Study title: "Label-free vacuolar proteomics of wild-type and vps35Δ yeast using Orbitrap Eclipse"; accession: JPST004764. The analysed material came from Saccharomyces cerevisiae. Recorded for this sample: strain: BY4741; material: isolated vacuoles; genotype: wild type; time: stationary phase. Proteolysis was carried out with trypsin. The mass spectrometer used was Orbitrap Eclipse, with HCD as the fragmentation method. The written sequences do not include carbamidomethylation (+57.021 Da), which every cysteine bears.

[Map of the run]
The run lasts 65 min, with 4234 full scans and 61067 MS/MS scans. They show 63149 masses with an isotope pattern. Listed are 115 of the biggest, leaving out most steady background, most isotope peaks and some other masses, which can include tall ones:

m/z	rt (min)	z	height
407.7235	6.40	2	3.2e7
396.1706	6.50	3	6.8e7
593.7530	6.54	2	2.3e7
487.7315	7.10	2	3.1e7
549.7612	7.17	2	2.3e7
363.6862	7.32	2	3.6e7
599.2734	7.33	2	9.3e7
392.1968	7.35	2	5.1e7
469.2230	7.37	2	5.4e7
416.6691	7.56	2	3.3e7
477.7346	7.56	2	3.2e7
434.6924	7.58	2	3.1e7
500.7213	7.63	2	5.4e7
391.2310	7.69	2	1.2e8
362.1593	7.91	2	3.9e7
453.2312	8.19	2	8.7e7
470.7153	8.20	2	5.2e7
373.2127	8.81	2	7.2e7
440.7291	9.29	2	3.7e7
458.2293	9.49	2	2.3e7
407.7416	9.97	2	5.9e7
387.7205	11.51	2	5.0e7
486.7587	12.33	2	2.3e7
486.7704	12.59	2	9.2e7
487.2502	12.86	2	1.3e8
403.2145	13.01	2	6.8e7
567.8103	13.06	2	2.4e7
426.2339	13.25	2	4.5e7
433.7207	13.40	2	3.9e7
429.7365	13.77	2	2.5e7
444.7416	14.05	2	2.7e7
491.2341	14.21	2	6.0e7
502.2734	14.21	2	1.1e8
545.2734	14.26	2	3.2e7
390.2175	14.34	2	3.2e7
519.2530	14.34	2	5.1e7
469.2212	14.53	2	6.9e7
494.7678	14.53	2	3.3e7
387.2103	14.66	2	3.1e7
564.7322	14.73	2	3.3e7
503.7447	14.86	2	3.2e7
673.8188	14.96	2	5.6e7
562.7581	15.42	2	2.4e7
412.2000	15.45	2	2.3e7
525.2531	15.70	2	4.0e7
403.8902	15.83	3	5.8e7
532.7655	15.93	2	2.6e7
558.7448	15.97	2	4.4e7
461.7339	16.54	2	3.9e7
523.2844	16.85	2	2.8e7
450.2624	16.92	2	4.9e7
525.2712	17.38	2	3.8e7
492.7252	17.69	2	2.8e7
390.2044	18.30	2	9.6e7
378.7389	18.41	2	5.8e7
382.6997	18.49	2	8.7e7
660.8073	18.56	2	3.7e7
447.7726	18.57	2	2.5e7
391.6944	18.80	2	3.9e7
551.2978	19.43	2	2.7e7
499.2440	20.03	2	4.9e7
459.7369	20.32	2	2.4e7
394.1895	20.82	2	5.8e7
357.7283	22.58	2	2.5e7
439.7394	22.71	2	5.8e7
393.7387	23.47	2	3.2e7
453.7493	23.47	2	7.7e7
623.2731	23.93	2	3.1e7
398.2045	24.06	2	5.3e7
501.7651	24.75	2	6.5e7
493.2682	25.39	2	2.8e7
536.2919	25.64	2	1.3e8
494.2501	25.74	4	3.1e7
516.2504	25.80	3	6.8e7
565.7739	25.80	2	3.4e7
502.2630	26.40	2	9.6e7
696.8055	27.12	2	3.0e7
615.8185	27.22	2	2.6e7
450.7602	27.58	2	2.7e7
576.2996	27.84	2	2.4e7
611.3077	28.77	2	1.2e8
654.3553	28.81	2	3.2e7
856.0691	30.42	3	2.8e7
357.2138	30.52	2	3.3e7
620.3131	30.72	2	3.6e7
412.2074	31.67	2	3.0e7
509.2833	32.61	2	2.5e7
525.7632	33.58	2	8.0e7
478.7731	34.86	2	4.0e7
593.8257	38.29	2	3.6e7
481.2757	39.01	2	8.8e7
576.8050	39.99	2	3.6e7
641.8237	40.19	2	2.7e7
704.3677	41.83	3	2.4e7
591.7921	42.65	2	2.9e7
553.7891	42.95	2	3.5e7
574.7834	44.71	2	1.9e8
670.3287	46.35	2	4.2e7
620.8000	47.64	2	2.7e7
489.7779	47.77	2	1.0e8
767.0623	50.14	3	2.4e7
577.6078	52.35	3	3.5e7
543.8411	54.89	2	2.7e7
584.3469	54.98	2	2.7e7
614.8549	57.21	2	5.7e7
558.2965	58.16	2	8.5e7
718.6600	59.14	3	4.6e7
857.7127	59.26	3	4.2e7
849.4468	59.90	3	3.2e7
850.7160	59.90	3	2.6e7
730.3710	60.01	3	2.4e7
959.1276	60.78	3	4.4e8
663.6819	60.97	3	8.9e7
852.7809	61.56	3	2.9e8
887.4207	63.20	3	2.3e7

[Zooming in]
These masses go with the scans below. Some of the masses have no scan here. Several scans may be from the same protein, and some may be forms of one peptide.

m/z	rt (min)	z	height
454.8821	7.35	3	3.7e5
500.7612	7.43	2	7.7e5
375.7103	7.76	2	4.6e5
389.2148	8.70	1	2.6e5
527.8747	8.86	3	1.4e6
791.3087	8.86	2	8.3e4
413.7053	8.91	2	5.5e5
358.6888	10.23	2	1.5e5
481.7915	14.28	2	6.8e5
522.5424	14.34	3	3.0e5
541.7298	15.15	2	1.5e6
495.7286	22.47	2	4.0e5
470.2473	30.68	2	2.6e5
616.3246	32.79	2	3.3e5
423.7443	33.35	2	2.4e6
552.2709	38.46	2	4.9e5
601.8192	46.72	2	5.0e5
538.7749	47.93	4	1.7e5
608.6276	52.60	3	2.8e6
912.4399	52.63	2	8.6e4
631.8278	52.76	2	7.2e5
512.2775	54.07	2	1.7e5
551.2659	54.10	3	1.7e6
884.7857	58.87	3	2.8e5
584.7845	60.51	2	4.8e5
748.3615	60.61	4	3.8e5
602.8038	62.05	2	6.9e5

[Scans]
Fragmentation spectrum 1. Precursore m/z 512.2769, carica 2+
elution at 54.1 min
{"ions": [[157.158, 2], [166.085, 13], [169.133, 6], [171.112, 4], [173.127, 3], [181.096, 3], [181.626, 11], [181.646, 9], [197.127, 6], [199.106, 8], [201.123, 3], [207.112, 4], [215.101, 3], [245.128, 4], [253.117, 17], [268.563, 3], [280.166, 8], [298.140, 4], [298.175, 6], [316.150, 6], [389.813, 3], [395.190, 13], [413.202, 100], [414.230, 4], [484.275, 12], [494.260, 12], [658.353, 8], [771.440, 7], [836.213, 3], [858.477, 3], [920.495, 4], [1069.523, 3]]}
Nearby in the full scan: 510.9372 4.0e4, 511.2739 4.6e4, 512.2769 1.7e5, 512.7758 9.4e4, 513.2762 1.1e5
Suggested sequence: GKIDPFISF - 0.98
Protein: Membrane protein PTM1 (PTM1, P32857)
Fragment assignments: y1 at 166.09, y2 at 253.12, b4 at 414.23, b6 at 658.35, b7 at 771.44, b8 at 858.48, b4-NH3++ at 199.11, b5-NH3 at 494.26

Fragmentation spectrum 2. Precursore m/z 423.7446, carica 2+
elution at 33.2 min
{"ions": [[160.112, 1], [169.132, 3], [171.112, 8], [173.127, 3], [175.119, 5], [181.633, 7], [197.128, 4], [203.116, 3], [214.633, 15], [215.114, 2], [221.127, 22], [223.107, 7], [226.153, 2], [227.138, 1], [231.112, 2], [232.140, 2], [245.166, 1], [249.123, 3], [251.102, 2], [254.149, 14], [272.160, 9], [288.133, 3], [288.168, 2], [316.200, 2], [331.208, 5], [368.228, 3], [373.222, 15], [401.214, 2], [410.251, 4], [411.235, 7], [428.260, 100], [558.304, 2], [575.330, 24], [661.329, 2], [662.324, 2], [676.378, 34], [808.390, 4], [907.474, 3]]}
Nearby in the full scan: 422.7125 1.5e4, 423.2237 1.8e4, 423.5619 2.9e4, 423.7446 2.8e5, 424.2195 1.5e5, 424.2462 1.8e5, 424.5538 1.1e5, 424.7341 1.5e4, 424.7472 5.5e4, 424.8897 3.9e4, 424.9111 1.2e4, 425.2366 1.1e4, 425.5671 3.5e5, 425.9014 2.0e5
Suggested sequence: GLTFPVGR - 0.99
Protein: Histone H2A.1 (HTA1, P04911) (or a close relative)
Fragment assignments: y1 at 175.12, y2 at 232.14, y3 at 331.21, y4 at 428.26, y4++ at 214.63, y5 at 575.33, y5++ at 288.17, y6 at 676.38, b2 at 171.11, b3 at 272.16, y2-NH3 at 215.11, y4-H2O at 410.25, y4-NH3 at 411.24, y5-NH3 at 558.30, b3-H2O at 254.15, b4-H2O at 401.21, int. PV-CO at 169.13, int. PV at 197.13, int. TF-CO at 221.13, int. TF-H2O at 231.11, int. TF at 249.12

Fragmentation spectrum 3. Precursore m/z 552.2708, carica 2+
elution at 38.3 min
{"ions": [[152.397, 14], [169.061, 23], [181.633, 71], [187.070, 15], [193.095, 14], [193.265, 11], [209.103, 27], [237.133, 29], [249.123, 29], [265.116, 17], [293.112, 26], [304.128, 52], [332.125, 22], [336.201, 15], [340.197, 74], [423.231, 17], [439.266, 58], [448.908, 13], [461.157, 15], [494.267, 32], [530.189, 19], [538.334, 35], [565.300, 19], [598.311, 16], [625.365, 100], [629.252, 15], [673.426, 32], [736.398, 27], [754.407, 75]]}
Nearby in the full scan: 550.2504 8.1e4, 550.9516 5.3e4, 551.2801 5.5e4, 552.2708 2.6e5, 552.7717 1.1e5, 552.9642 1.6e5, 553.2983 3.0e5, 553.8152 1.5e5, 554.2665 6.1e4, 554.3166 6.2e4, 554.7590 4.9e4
Suggested sequence: EGYESVVHAL - 0.99
Protein: Phosphatidylinositol-3-phosphatase SAC1 (SAC1, P32368)
Fragment assignments: y3 at 340.20, y4 at 439.27, y5 at 538.33, y6 at 625.37, y7 at 754.41, b2 at 187.07, y7-H2O at 736.40, b2-H2O at 169.06, b3-H2O at 332.13, int. HA at 209.10, int. VH at 237.13, int. YE-CO at 265.12, int. YE at 293.11, int. VVH at 336.20, int. SVVH at 423.23

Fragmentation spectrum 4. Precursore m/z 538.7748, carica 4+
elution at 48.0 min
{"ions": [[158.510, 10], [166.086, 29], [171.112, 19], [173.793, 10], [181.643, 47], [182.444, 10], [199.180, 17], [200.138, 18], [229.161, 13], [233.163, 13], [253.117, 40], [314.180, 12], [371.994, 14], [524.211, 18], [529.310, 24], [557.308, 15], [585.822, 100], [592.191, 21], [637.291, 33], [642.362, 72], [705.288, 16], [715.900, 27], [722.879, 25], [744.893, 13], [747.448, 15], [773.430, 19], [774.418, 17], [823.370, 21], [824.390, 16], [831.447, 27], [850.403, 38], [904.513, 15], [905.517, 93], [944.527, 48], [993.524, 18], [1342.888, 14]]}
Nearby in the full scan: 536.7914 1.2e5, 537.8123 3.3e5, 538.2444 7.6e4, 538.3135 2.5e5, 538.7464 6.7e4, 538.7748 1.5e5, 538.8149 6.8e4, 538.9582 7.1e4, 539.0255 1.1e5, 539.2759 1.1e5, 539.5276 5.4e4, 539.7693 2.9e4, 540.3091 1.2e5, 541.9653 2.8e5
Suggested sequence: QDSYDLFLGGFRPHTASIK - 0.60
Protein: Phosphatidylinositol-3-phosphatase SAC1 (SAC1, P32368), if the peptide is right
Fragment assignments: y10++ at 557.31, y11++ at 585.82, y12++ at 642.36, y13++ at 715.90, b5-NH3 at 592.19

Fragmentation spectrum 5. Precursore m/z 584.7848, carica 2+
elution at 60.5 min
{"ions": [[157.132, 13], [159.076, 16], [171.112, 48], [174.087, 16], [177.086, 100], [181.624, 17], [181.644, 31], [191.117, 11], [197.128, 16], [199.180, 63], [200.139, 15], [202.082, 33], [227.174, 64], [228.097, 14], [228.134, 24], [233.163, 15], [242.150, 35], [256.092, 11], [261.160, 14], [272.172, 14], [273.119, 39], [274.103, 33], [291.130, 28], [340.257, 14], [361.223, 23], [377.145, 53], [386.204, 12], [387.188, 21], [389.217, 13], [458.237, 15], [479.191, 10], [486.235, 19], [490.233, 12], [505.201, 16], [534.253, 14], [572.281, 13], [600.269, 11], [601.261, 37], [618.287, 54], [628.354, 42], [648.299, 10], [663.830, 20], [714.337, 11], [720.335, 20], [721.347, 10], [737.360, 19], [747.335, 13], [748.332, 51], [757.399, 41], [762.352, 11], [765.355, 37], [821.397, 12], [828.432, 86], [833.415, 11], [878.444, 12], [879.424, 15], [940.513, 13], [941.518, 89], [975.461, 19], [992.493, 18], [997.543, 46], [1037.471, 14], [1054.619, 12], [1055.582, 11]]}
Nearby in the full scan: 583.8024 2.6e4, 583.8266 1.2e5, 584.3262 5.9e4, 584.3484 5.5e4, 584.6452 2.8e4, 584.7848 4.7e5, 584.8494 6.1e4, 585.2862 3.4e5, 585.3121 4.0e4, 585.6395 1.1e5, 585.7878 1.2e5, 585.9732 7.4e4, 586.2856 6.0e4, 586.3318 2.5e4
Suggested sequence: LGAFNDFLNSA - 0.99
Protein: Phosphatidylinositol-3-phosphatase SAC1 (SAC1, P32368)
Fragment assignments: y2 at 177.09, y3 at 291.13, b2 at 171.11, b3 at 242.15, b4 at 389.22, b6 at 618.29, b7 at 765.36, b8 at 878.44, b9 at 992.49, y2-H2O at 159.08, y3-H2O at 273.12, y3-NH3 at 274.10, y4-H2O at 386.20, y4-NH3 at 387.19, y5-NH3 at 534.25, y6-H2O at 648.30, y10-H2O at 1037.47, b5-NH3 at 486.24, b6-H2O at 600.27, b6-NH3 at 601.26, b7-NH3 at 748.33, b9-NH3 at 975.46, a4 at 361.22, a7 at 737.36, int. NS-CO at 174.09, int. LN-CO at 200.14, int. NS at 202.08, int. LN at 228.13, int. FL-CO at 233.16, int. FL at 261.16, int. FND at 377.15

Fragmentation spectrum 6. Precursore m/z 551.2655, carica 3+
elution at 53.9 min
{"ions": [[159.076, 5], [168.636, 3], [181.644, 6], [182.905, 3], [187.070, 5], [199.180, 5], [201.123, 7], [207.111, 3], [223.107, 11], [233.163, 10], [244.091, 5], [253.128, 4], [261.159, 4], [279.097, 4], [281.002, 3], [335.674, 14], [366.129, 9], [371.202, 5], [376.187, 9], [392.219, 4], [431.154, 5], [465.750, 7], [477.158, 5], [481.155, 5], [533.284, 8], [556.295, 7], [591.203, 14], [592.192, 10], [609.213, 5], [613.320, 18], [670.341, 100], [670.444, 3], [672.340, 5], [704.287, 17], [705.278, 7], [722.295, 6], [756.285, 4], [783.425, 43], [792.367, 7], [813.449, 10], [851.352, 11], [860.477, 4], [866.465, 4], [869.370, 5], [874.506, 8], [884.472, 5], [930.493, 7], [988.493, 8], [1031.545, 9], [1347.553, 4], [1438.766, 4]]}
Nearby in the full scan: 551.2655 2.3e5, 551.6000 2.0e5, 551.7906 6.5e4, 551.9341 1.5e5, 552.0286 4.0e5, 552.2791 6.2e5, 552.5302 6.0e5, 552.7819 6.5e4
Suggested sequence: QDSYDLFLGGFRPH - 0.99
Protein: Phosphatidylinositol-3-phosphatase SAC1 (SAC1, P32368)
Fragment assignments: y2 at 253.13, y4 at 556.30, y5 at 613.32, y6 at 670.34, y6++ at 335.67, y7 at 783.43, y7++ at 392.22, y8 at 930.49, y8++ at 465.75, b2 at 244.09, b5 at 609.21, b6 at 722.30, b7 at 869.37, b4-NH3 at 477.16, b5-H2O at 591.20, b5-NH3 at 592.19, b6-H2O at 704.29, b6-NH3 at 705.28, b7-H2O at 851.35, int. LF-CO at 233.16, int. LF at 261.16, int. YD at 279.10, int. DSY at 366.13, int. DLF at 376.19, int. DSYD at 481.16

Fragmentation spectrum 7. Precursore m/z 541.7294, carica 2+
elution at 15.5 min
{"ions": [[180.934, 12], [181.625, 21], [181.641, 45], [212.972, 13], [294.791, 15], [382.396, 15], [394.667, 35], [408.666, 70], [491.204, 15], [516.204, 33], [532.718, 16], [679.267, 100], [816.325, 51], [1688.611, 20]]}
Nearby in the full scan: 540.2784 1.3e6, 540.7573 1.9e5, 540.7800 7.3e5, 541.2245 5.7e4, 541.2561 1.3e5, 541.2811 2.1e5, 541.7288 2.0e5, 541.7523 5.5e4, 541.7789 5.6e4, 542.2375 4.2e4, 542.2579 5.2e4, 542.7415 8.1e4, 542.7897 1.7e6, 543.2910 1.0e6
Suggested sequence: RDDEYHFT - 0.55
Protein: Vacuolar basic amino acid transporter 1 (VBA1, Q04301), if the peptide is right
Fragment assignments: b4 at 516.20, b5 at 679.27, b6 at 816.33, b6++ at 408.67, prec-H2O++ at 532.72

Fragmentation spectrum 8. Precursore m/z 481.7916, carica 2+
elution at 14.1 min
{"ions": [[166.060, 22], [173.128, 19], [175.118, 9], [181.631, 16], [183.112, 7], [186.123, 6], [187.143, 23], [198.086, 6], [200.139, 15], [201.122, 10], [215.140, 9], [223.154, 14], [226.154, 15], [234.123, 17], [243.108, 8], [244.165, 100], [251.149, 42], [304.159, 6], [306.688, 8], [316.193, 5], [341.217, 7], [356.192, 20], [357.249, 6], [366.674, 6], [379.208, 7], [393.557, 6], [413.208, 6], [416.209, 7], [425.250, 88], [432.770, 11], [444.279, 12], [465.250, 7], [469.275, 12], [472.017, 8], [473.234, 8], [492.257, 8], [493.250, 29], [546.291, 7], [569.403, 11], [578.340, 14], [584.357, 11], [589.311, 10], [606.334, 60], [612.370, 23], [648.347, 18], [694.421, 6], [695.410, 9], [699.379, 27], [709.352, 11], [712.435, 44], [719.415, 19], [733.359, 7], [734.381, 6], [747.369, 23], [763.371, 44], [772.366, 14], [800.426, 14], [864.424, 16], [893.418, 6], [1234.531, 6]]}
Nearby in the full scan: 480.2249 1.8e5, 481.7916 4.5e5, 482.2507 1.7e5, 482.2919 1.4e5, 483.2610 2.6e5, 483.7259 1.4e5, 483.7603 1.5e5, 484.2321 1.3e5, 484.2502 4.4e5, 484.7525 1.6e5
Suggested sequence: IHQNLLPK - 0.99
Protein: Histone H2A.1 (HTA1, P04911) (or a close relative)
Fragment assignments: y2 at 244.17, y3 at 357.25, y6 at 712.44, y7++ at 425.25, b2 at 251.15, b3 at 379.21, b4 at 493.25, b5 at 606.33, b6 at 719.42, y2-H2O at 226.15, y6-NH3 at 695.41, b5-NH3 at 589.31, a2 at 223.15, a5 at 578.34, int. QN at 243.11, int. NLL at 341.22, int. QNL at 356.19, int. QNLL at 469.28

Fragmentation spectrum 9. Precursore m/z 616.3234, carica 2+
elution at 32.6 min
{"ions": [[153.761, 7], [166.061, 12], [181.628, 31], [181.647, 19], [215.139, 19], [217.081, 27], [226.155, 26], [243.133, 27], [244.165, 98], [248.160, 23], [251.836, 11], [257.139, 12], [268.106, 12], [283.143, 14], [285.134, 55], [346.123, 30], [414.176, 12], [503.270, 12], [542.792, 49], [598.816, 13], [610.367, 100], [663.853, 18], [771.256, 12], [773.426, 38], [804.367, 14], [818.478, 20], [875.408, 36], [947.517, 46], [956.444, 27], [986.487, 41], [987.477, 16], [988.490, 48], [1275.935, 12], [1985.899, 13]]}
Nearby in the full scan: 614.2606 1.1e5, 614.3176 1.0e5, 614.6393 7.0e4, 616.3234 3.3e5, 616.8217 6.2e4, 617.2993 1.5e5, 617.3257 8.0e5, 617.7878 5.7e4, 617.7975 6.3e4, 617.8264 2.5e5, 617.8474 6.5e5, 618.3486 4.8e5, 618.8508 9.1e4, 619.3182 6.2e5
Suggested sequence: FHEYNLALPK - 0.99
Protein: Vacuolar basic amino acid transporter 1 (VBA1, Q04301)
Fragment assignments: y2 at 244.17, y7 at 818.48, y8 at 947.52, y9++ at 542.79, b2 at 285.13, b3 at 414.18, b6 at 804.37, b7 at 875.41, b8 at 988.49, y2-H2O at 226.16, a2 at 257.14

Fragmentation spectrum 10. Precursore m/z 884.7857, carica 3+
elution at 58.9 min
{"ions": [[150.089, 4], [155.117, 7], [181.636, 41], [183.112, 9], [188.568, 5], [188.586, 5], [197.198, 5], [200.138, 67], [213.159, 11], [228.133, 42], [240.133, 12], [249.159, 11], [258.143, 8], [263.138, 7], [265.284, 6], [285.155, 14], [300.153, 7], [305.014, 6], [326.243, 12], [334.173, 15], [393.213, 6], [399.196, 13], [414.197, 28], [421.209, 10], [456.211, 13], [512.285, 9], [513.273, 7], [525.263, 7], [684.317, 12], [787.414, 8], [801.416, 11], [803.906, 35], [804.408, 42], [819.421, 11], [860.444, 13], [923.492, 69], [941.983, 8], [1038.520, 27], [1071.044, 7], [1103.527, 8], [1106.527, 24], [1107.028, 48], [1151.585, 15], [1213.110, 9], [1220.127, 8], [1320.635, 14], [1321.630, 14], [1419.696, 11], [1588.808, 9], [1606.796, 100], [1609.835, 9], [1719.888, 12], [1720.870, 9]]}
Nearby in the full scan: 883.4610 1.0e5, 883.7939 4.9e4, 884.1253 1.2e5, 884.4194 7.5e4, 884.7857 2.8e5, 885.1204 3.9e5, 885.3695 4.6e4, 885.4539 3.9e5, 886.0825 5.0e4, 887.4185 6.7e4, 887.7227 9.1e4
Suggested sequence: NLGEVGTVYIPTEQIDPNSILHDK - 0.99
Protein: Ubiquitin carboxyl-terminal hydrolase 1 (UBP1, P25037)
Fragment assignments: y3 at 399.20, y4 at 512.29, y8 at 923.49, y9 at 1038.52, y14 at 1606.80, y14++ at 803.91, y15 at 1719.89, y15++ at 860.44, y16++ at 941.98, y22++ at 1213.11, b2 at 228.13, b3 at 285.16, b4 at 414.20, y14-H2O at 1588.81, a2 at 200.14, int. VGT-H2O at 240.13, int. VGT at 258.14, int. VY at 263.14, int. LGE at 300.15, int. GTVY at 421.21, int. PTEQ at 456.21, int. PTEQID at 684.32, y14++ iso1 at 804.41

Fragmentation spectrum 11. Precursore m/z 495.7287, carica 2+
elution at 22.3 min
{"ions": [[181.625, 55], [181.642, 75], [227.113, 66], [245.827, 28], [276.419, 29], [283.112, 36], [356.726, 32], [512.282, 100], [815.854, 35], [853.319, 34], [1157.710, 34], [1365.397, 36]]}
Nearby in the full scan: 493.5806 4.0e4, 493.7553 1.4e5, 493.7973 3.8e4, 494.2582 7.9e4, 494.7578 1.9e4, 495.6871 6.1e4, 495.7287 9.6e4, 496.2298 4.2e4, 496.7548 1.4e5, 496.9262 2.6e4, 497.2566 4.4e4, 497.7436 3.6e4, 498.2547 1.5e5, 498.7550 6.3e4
Suggested sequence: EGYESVVHA - 0.70
Protein: Phosphatidylinositol-3-phosphatase SAC1 (SAC1, P32368), if the peptide is right
Fragment assignments: y2 at 227.11, y5 at 512.28

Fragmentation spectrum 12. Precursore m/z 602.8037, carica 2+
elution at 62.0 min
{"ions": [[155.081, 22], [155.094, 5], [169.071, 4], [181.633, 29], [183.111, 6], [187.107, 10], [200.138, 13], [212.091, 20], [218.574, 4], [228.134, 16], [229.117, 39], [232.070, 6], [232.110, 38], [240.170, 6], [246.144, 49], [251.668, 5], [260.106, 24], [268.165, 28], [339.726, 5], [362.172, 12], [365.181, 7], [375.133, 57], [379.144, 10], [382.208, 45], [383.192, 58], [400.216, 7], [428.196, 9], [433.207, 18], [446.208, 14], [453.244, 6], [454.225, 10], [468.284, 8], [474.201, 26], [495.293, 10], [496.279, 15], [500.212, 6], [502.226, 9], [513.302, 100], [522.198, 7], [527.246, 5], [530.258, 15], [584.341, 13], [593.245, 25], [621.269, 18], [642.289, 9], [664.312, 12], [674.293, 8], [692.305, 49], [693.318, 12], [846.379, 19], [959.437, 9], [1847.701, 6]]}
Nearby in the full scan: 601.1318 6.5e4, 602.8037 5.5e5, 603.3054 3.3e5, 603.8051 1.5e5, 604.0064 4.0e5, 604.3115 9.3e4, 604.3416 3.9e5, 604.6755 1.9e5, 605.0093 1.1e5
Suggested sequence: unknown

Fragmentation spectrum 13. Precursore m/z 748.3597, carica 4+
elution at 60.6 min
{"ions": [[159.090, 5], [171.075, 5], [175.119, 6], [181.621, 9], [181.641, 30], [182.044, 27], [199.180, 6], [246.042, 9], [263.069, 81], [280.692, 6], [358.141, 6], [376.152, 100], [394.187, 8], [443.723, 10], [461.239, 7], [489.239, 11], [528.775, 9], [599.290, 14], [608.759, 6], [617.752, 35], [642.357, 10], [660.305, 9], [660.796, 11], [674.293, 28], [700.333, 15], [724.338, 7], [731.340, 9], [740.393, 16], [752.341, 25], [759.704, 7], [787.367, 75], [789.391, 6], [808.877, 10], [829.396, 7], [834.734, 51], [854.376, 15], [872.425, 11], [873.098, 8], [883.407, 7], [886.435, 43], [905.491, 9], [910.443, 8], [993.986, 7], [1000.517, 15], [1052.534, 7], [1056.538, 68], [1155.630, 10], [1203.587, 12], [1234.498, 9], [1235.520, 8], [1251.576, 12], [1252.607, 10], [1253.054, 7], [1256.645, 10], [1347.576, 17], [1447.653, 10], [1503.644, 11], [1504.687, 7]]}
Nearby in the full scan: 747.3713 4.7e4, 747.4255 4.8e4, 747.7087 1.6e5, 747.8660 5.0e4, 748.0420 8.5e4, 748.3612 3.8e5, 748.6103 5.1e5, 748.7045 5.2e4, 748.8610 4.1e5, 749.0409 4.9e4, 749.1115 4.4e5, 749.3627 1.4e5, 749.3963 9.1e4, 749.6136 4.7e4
Suggested sequence: DM(ox)LLPEGATDHYFTDLVGLVSTSHAER - 0.90
Protein: Dolichyl-diphosphooligosaccharide--protein glycosyltransferase subunit 1 (OST1, P41543)
Fragment assignments: y1 at 175.12, y5 at 599.29, y6 at 700.33, y7 at 787.37, y7++ at 394.19, y8 at 886.44, y8++ at 443.72, y10 at 1056.54, y10++ at 528.78, y23++ at 1251.58, y23+++ at 834.73, y24+++ at 872.43, b2 at 263.07, b3 at 376.15, b4 at 489.24, b3-H2O at 358.14, a4 at 461.24

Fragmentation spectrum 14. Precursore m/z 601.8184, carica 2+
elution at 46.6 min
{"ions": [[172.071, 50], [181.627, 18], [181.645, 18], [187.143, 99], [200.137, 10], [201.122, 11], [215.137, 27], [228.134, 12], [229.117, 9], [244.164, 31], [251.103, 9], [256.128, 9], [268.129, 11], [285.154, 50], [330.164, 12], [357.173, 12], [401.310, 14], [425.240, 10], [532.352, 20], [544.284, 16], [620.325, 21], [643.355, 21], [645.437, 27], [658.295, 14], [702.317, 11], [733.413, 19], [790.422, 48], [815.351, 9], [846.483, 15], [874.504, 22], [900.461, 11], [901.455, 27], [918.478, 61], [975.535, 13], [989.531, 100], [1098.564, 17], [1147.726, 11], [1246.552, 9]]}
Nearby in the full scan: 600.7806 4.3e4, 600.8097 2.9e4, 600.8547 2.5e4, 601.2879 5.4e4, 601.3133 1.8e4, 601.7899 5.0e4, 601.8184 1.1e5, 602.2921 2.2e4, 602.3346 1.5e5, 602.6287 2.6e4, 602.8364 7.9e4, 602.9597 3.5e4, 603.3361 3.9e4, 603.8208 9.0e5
Suggested sequence: NGIQFVNWPK - 0.99
Protein: Phosphatidylinositol-3-phosphatase SAC1 (SAC1, P32368)
Fragment assignments: y2 at 244.16, y4 at 544.28, y5 at 643.36, y6 at 790.42, y7 at 918.48, b2 at 172.07, b3 at 285.15, y7-NH3 at 901.46, b3-NH3 at 268.13

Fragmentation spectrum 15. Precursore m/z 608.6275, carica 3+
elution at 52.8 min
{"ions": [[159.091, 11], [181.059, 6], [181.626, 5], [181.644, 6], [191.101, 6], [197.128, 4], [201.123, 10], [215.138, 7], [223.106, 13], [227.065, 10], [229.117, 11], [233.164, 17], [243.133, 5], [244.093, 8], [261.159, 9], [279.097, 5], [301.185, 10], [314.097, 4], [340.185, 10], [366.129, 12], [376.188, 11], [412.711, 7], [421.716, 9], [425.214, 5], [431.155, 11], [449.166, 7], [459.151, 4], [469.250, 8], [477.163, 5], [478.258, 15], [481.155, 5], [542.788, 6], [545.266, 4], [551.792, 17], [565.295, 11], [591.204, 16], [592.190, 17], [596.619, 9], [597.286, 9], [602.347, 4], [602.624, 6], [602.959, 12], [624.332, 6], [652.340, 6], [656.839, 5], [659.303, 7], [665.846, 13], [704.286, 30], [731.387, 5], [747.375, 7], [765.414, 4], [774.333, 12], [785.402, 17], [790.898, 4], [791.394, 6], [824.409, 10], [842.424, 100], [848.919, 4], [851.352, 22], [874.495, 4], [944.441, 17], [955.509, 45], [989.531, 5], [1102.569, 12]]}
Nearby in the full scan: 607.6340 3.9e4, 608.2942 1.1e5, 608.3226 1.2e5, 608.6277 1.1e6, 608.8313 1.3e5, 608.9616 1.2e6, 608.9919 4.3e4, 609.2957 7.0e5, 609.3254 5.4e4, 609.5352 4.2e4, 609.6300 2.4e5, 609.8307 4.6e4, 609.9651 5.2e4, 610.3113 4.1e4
Compared with scan 6, this peptide measures about 172.09 Da heavier. Recurring here: scan 6's b2. Shifted by that mass, divided by the ion's charge: that scan's y2 to 425.21 (y4 here), y5 to 785.40 (y7 here), y6 to 842.42 (y8 here), y6++ to 421.72 (y8++ here), y7 to 955.51 (y9 here).
Suggested sequence: QDSYDLFLGGFRPHTA - 0.99
Protein: Phosphatidylinositol-3-phosphatase SAC1 (SAC1, P32368)
Fragment assignments: y2 at 191.10, y4 at 425.21, y7 at 785.40, y8 at 842.42, y8++ at 421.72, y9 at 955.51, y9++ at 478.26, y10 at 1102.57, y10++ at 551.79, y12++ at 665.85, y13++ at 747.38, y14++ at 790.90, b2 at 244.09, y8-H2O at 824.41, y8-H2O++ at 412.71, y9-H2O++ at 469.25, y10-H2O++ at 542.79, y12-H2O++ at 656.84, b2-NH3 at 227.07, b3-NH3 at 314.10, b4-NH3 at 477.16, b5-H2O at 591.20, b5-NH3 at 592.19, b6-H2O at 704.29, b7-H2O at 851.35, prec-H2O+++ at 602.62, int. DL-CO at 201.12, int. DL at 229.12, int. LF-CO at 233.16, int. LF at 261.16, int. YD at 279.10, int. DSY at 366.13, int. DLF at 376.19, int. DSYD at 481.16, prec-H2O+++ iso1 at 602.96, y14++ iso1 at 791.39

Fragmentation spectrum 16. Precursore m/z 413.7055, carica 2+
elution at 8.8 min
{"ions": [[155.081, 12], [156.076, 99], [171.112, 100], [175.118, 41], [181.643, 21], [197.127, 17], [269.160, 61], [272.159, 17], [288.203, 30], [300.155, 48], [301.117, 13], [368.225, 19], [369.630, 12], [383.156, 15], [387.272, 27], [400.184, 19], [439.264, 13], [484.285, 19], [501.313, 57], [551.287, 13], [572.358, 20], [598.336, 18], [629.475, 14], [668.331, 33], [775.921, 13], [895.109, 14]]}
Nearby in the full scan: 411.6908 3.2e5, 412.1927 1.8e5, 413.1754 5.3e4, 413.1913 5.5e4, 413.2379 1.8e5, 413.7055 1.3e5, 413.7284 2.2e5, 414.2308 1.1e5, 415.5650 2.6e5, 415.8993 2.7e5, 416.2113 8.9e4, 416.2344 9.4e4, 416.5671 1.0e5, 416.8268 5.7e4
Suggested sequence: GTNDAVIH - 0.99
Protein: Phosphatidylinositol-3-phosphatase SAC1 (SAC1, P32368)
Fragment assignments: y1 at 156.08, y2 at 269.16, y3 at 368.23, y4 at 439.26, y6 at 668.33, int. NDAV at 400.18

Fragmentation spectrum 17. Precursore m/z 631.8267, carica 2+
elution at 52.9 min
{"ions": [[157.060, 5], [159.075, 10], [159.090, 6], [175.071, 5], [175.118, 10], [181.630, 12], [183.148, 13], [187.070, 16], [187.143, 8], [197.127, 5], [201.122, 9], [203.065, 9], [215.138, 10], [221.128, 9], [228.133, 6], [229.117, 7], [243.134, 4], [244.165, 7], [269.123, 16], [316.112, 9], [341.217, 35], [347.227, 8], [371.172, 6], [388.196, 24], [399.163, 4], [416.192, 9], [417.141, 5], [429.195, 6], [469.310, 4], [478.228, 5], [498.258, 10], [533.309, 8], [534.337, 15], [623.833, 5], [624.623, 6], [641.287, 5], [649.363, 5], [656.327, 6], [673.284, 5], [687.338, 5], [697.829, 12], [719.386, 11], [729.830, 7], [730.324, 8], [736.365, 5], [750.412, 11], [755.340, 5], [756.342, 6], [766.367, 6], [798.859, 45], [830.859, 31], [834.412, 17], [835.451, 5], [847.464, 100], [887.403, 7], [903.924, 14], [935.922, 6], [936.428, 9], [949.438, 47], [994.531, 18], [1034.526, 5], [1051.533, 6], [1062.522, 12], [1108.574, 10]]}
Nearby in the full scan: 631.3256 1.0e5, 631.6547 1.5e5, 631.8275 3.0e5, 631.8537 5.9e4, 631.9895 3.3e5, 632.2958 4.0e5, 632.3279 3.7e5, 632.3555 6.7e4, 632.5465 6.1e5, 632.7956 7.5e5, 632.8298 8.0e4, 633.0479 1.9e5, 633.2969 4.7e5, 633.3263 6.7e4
Suggested sequence: GPNFPTDIFVR - 0.99
Protein: Vacuolar basic amino acid transporter 1 (VBA1, Q04301)
Fragment assignments: y1 at 175.12, y4 at 534.34, y5 at 649.36, y6 at 750.41, y7 at 847.46, y8 at 994.53, y9 at 1108.57, b3 at 269.12, b4 at 416.19, b4-NH3 at 399.16, a4 at 388.20

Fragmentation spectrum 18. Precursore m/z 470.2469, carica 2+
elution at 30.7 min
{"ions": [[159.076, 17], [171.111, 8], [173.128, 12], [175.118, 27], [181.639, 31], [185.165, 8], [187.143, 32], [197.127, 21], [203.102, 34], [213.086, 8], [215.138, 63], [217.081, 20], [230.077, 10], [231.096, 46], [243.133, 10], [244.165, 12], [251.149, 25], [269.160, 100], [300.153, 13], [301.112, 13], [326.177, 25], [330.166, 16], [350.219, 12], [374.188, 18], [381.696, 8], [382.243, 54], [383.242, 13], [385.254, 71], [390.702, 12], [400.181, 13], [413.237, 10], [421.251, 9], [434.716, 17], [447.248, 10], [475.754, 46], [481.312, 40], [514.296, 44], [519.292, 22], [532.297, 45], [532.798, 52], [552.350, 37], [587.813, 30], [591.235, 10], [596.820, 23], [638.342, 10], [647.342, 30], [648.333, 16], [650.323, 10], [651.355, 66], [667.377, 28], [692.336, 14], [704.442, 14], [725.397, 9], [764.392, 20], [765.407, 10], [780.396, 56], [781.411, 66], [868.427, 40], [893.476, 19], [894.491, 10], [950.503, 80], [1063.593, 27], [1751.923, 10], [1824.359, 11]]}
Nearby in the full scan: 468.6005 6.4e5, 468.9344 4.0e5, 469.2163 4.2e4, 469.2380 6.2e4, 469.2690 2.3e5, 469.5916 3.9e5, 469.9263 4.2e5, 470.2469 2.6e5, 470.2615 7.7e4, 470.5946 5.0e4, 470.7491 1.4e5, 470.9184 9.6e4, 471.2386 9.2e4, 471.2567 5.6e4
Against scan 16, this peptide measures about 113.08 Da heavier. Moved by the same mass: scan 16's y1 to 269.16 (y2 here), y2 to 382.24 (y3 here), y3 to 481.31 (y4 here), y4 to 552.35 (y5 here), y6 to 781.41 (y7 here).
Suggested sequence: GTNDAVIHL - 0.99
Protein: Phosphatidylinositol-3-phosphatase SAC1 (SAC1, P32368)
Fragment assignments: y2 at 269.16, y3 at 382.24, y4 at 481.31, y5 at 552.35, y6 at 667.38, y7 at 781.41, b2 at 159.08, y2-H2O at 251.15, y7-NH3 at 764.39, int. NDA at 301.11, int. VIH at 350.22, int. NDAV at 400.18, int. AVIH at 421.25

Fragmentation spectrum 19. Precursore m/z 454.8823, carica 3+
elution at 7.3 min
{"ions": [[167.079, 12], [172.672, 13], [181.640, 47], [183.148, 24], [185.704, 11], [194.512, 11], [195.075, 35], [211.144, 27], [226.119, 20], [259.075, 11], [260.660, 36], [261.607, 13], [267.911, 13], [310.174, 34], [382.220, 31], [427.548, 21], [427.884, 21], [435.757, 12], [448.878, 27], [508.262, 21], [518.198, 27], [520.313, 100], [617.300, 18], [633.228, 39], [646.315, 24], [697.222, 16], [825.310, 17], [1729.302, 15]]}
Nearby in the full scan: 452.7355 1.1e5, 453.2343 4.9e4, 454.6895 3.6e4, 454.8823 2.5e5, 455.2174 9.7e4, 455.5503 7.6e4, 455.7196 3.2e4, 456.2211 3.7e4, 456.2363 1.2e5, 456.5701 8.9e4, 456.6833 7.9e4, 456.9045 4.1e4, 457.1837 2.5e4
Suggested sequence: EM(ox)AHDDKPLYK - 0.99
Protein: High-affinity hexose transporter HXT6 (HXT6, P39003)
Fragment assignments: y2 at 310.17, y4 at 520.31, y4++ at 260.66, y6++ at 382.22, y8++ at 508.26, y10++ at 617.30, b2-H2O at 259.08, b6-H2O at 697.22, b7-H2O at 825.31, prec-H2O+++ at 448.88, int. PL-CO at 183.15, int. PL at 211.14

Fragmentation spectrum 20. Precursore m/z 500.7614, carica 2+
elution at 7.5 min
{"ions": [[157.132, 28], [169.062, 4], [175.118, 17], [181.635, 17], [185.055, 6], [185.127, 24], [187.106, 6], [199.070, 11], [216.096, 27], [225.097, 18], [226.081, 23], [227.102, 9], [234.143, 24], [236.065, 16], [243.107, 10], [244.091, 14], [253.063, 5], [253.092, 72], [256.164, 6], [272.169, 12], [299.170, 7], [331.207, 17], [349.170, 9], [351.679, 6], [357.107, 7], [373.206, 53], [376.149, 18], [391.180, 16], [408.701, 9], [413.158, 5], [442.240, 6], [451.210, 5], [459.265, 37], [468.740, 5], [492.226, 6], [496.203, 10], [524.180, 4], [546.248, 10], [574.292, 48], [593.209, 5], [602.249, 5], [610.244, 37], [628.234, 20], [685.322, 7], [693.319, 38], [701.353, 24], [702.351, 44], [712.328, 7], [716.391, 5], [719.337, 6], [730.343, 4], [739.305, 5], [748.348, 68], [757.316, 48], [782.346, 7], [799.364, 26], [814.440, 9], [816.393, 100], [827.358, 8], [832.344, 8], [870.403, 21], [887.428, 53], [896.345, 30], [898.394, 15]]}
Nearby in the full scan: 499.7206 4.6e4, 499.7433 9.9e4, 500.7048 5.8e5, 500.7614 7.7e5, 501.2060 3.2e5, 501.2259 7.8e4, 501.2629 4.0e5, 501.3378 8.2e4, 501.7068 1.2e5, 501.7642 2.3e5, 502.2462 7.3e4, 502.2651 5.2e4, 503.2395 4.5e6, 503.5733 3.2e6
Suggested sequence: LANQDQGVR - 0.99
Protein: Phosphatidylinositol-3-phosphatase SAC1 (SAC1, P32368)
Fragment assignments: y1 at 175.12, y3 at 331.21, y4 at 459.27, y5 at 574.29, y6 at 702.35, y6++ at 351.68, y7 at 816.39, y7++ at 408.70, y8 at 887.43, b2 at 185.13, b3 at 299.17, y4-NH3 at 442.24, y6-NH3 at 685.32, y7-NH3 at 799.36, y8-NH3 at 870.40, a2 at 157.13

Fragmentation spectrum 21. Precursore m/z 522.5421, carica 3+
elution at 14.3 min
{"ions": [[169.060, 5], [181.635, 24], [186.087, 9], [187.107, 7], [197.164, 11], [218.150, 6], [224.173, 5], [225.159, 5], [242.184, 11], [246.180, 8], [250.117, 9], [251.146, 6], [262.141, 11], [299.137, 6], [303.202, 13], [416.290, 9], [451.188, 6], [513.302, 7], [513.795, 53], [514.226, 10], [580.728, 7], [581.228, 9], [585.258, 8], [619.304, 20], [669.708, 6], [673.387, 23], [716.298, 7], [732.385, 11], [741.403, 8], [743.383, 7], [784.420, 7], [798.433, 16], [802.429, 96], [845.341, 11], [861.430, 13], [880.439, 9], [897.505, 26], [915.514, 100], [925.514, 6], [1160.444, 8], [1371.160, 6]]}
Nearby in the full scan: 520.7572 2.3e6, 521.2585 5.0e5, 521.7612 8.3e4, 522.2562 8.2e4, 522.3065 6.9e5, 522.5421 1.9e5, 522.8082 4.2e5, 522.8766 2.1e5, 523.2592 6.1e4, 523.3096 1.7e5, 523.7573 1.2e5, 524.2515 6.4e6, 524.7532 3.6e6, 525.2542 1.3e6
Suggested sequence: GANYDAEEMAHDDK - 0.90
Protein: High-affinity hexose transporter HXT6 (HXT6, P39003)
Fragment assignments: y2 at 262.14, y4 at 514.23, y5 at 585.26, y6 at 716.30, y7 at 845.34, y10 at 1160.44, y10++ at 580.73, y10++ iso1 at 581.23

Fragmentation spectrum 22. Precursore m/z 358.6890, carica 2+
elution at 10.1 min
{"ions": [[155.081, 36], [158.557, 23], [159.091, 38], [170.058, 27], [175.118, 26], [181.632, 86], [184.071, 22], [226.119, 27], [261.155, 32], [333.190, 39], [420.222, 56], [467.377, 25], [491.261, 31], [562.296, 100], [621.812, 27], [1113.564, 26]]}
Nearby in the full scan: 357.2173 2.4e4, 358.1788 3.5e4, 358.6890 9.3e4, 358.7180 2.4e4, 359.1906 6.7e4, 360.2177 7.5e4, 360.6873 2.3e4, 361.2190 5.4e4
Suggested sequence: GPAASWK - 0.98
Protein: Phosphatidylinositol-3-phosphatase SAC1 (SAC1, P32368)
Fragment assignments: y2 at 333.19, y3 at 420.22, y4 at 491.26, y5 at 562.30, b2 at 155.08, b3 at 226.12, imm W at 159.09

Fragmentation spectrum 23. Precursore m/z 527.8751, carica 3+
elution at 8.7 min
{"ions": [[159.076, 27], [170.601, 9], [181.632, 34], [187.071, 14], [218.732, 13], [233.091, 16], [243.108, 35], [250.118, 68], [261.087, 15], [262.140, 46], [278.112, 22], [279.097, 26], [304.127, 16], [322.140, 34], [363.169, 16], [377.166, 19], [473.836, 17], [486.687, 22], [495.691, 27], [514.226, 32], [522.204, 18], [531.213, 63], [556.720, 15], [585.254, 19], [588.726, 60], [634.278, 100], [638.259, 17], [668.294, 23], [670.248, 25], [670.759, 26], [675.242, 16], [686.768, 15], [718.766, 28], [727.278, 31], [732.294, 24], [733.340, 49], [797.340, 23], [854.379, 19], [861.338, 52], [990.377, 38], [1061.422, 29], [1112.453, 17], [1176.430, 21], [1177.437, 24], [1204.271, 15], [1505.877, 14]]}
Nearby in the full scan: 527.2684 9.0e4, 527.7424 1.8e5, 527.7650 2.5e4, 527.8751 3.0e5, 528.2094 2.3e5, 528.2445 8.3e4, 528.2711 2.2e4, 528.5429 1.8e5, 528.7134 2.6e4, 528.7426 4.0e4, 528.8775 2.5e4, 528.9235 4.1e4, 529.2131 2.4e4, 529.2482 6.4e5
Compared with scan 21, the neutral mass is about 16.00 Da heavier. Recurring here: that scan's y2, y4 and y5. Moved by the same mass, divided by the ion's charge: that scan's y6 to 732.29, y7 to 861.34, y10 to 1176.43, y10++ to 588.73.
Suggested sequence: GANYDAEEM(ox)AHDDK - 0.99
Protein: High-affinity hexose transporter HXT6 (HXT6, P39003)
Fragment assignments: y2 at 262.14, y3 at 377.17, y4 at 514.23, y5 at 585.25, y6 at 732.29, y7 at 861.34, y8 at 990.38, y8++ at 495.69, y9 at 1061.42, y9++ at 531.21, y10 at 1176.43, y10++ at 588.73, y11++ at 670.25, y12++ at 727.28, b3 at 243.11, y6-CH4SO at 668.29, y7-CH4SO at 797.34, y8-H2O++ at 486.69, y11-CH4SO++ at 638.26, y12-NH3++ at 718.77, prec-NH3+++ at 522.20, int. DA-CO at 159.08, int. DA at 187.07, int. NY-CO at 250.12, int. NY at 278.11, int. YD at 279.10, y10 iso1 at 1177.44

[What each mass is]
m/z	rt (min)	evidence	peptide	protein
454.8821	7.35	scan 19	EM(ox)AHDDKPLYK	HXT6
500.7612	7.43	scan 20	LANQDQGVR	SAC1
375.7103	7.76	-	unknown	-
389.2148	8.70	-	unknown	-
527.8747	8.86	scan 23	GANYDAEEM(ox)AHDDK	HXT6
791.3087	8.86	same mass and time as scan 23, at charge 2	GANYDAEEM(ox)AHDDK	HXT6
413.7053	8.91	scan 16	GTNDAVIH	SAC1
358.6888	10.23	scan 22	GPAASWK	SAC1
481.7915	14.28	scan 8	IHQNLLPK	HTA1 (or a close relative)
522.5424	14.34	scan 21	GANYDAEEMAHDDK	HXT6
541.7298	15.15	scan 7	RDDEYHFT (uncertain)	VBA1, if the peptide is right
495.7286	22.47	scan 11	EGYESVVHA (uncertain)	SAC1, if the peptide is right
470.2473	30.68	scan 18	GTNDAVIHL	SAC1
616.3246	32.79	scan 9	FHEYNLALPK	VBA1
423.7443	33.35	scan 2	GLTFPVGR	HTA1 (or a close relative)
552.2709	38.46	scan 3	EGYESVVHAL	SAC1
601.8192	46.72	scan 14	NGIQFVNWPK	SAC1
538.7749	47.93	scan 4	QDSYDLFLGGFRPHTASIK (uncertain)	SAC1, if the peptide is right
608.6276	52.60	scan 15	QDSYDLFLGGFRPHTA	SAC1
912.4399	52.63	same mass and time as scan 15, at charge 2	QDSYDLFLGGFRPHTA	SAC1
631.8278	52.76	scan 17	GPNFPTDIFVR	VBA1
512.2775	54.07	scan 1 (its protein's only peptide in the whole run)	GKIDPFISF	PTM1 (rests on one peptide)
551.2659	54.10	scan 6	QDSYDLFLGGFRPH	SAC1
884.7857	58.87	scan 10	NLGEVGTVYIPTEQIDPNSILHDK	UBP1
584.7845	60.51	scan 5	LGAFNDFLNSA	SAC1
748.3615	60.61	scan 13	DM(ox)LLPEGATDHYFTDLVGLVSTSHAER	OST1
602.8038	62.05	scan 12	unknown	-

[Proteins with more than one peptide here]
- Scans 2 and 8: 2 peptides of Histone H2A.1 (HTA1, P04911). These scans cover residues 24-31 and 113-120 of its 132 residues. Each could also come from a close relative.
- Scans 3, 5, 6, 14, 15, 16, 18, 20 and 22: 9 peptides of Phosphatidylinositol-3-phosphatase SAC1 (SAC1, P32368). These scans cover residues 23-39, 143-149, 316-325, 471-481, 495-510 and 575-584 of its 623 residues. Scans 4 and 11 may belong here too.
- Scans 9 and 17: 2 peptides of Vacuolar basic amino acid transporter 1 (VBA1, Q04301). These scans cover residues 26-35 and 511-521 of its 562 residues. Scan 7 may belong here too.
- Scans 19, 21 and 23: 2 peptides of High-affinity hexose transporter HXT6 (HXT6, P39003). These scans cover residues 547-564 of its 570 residues.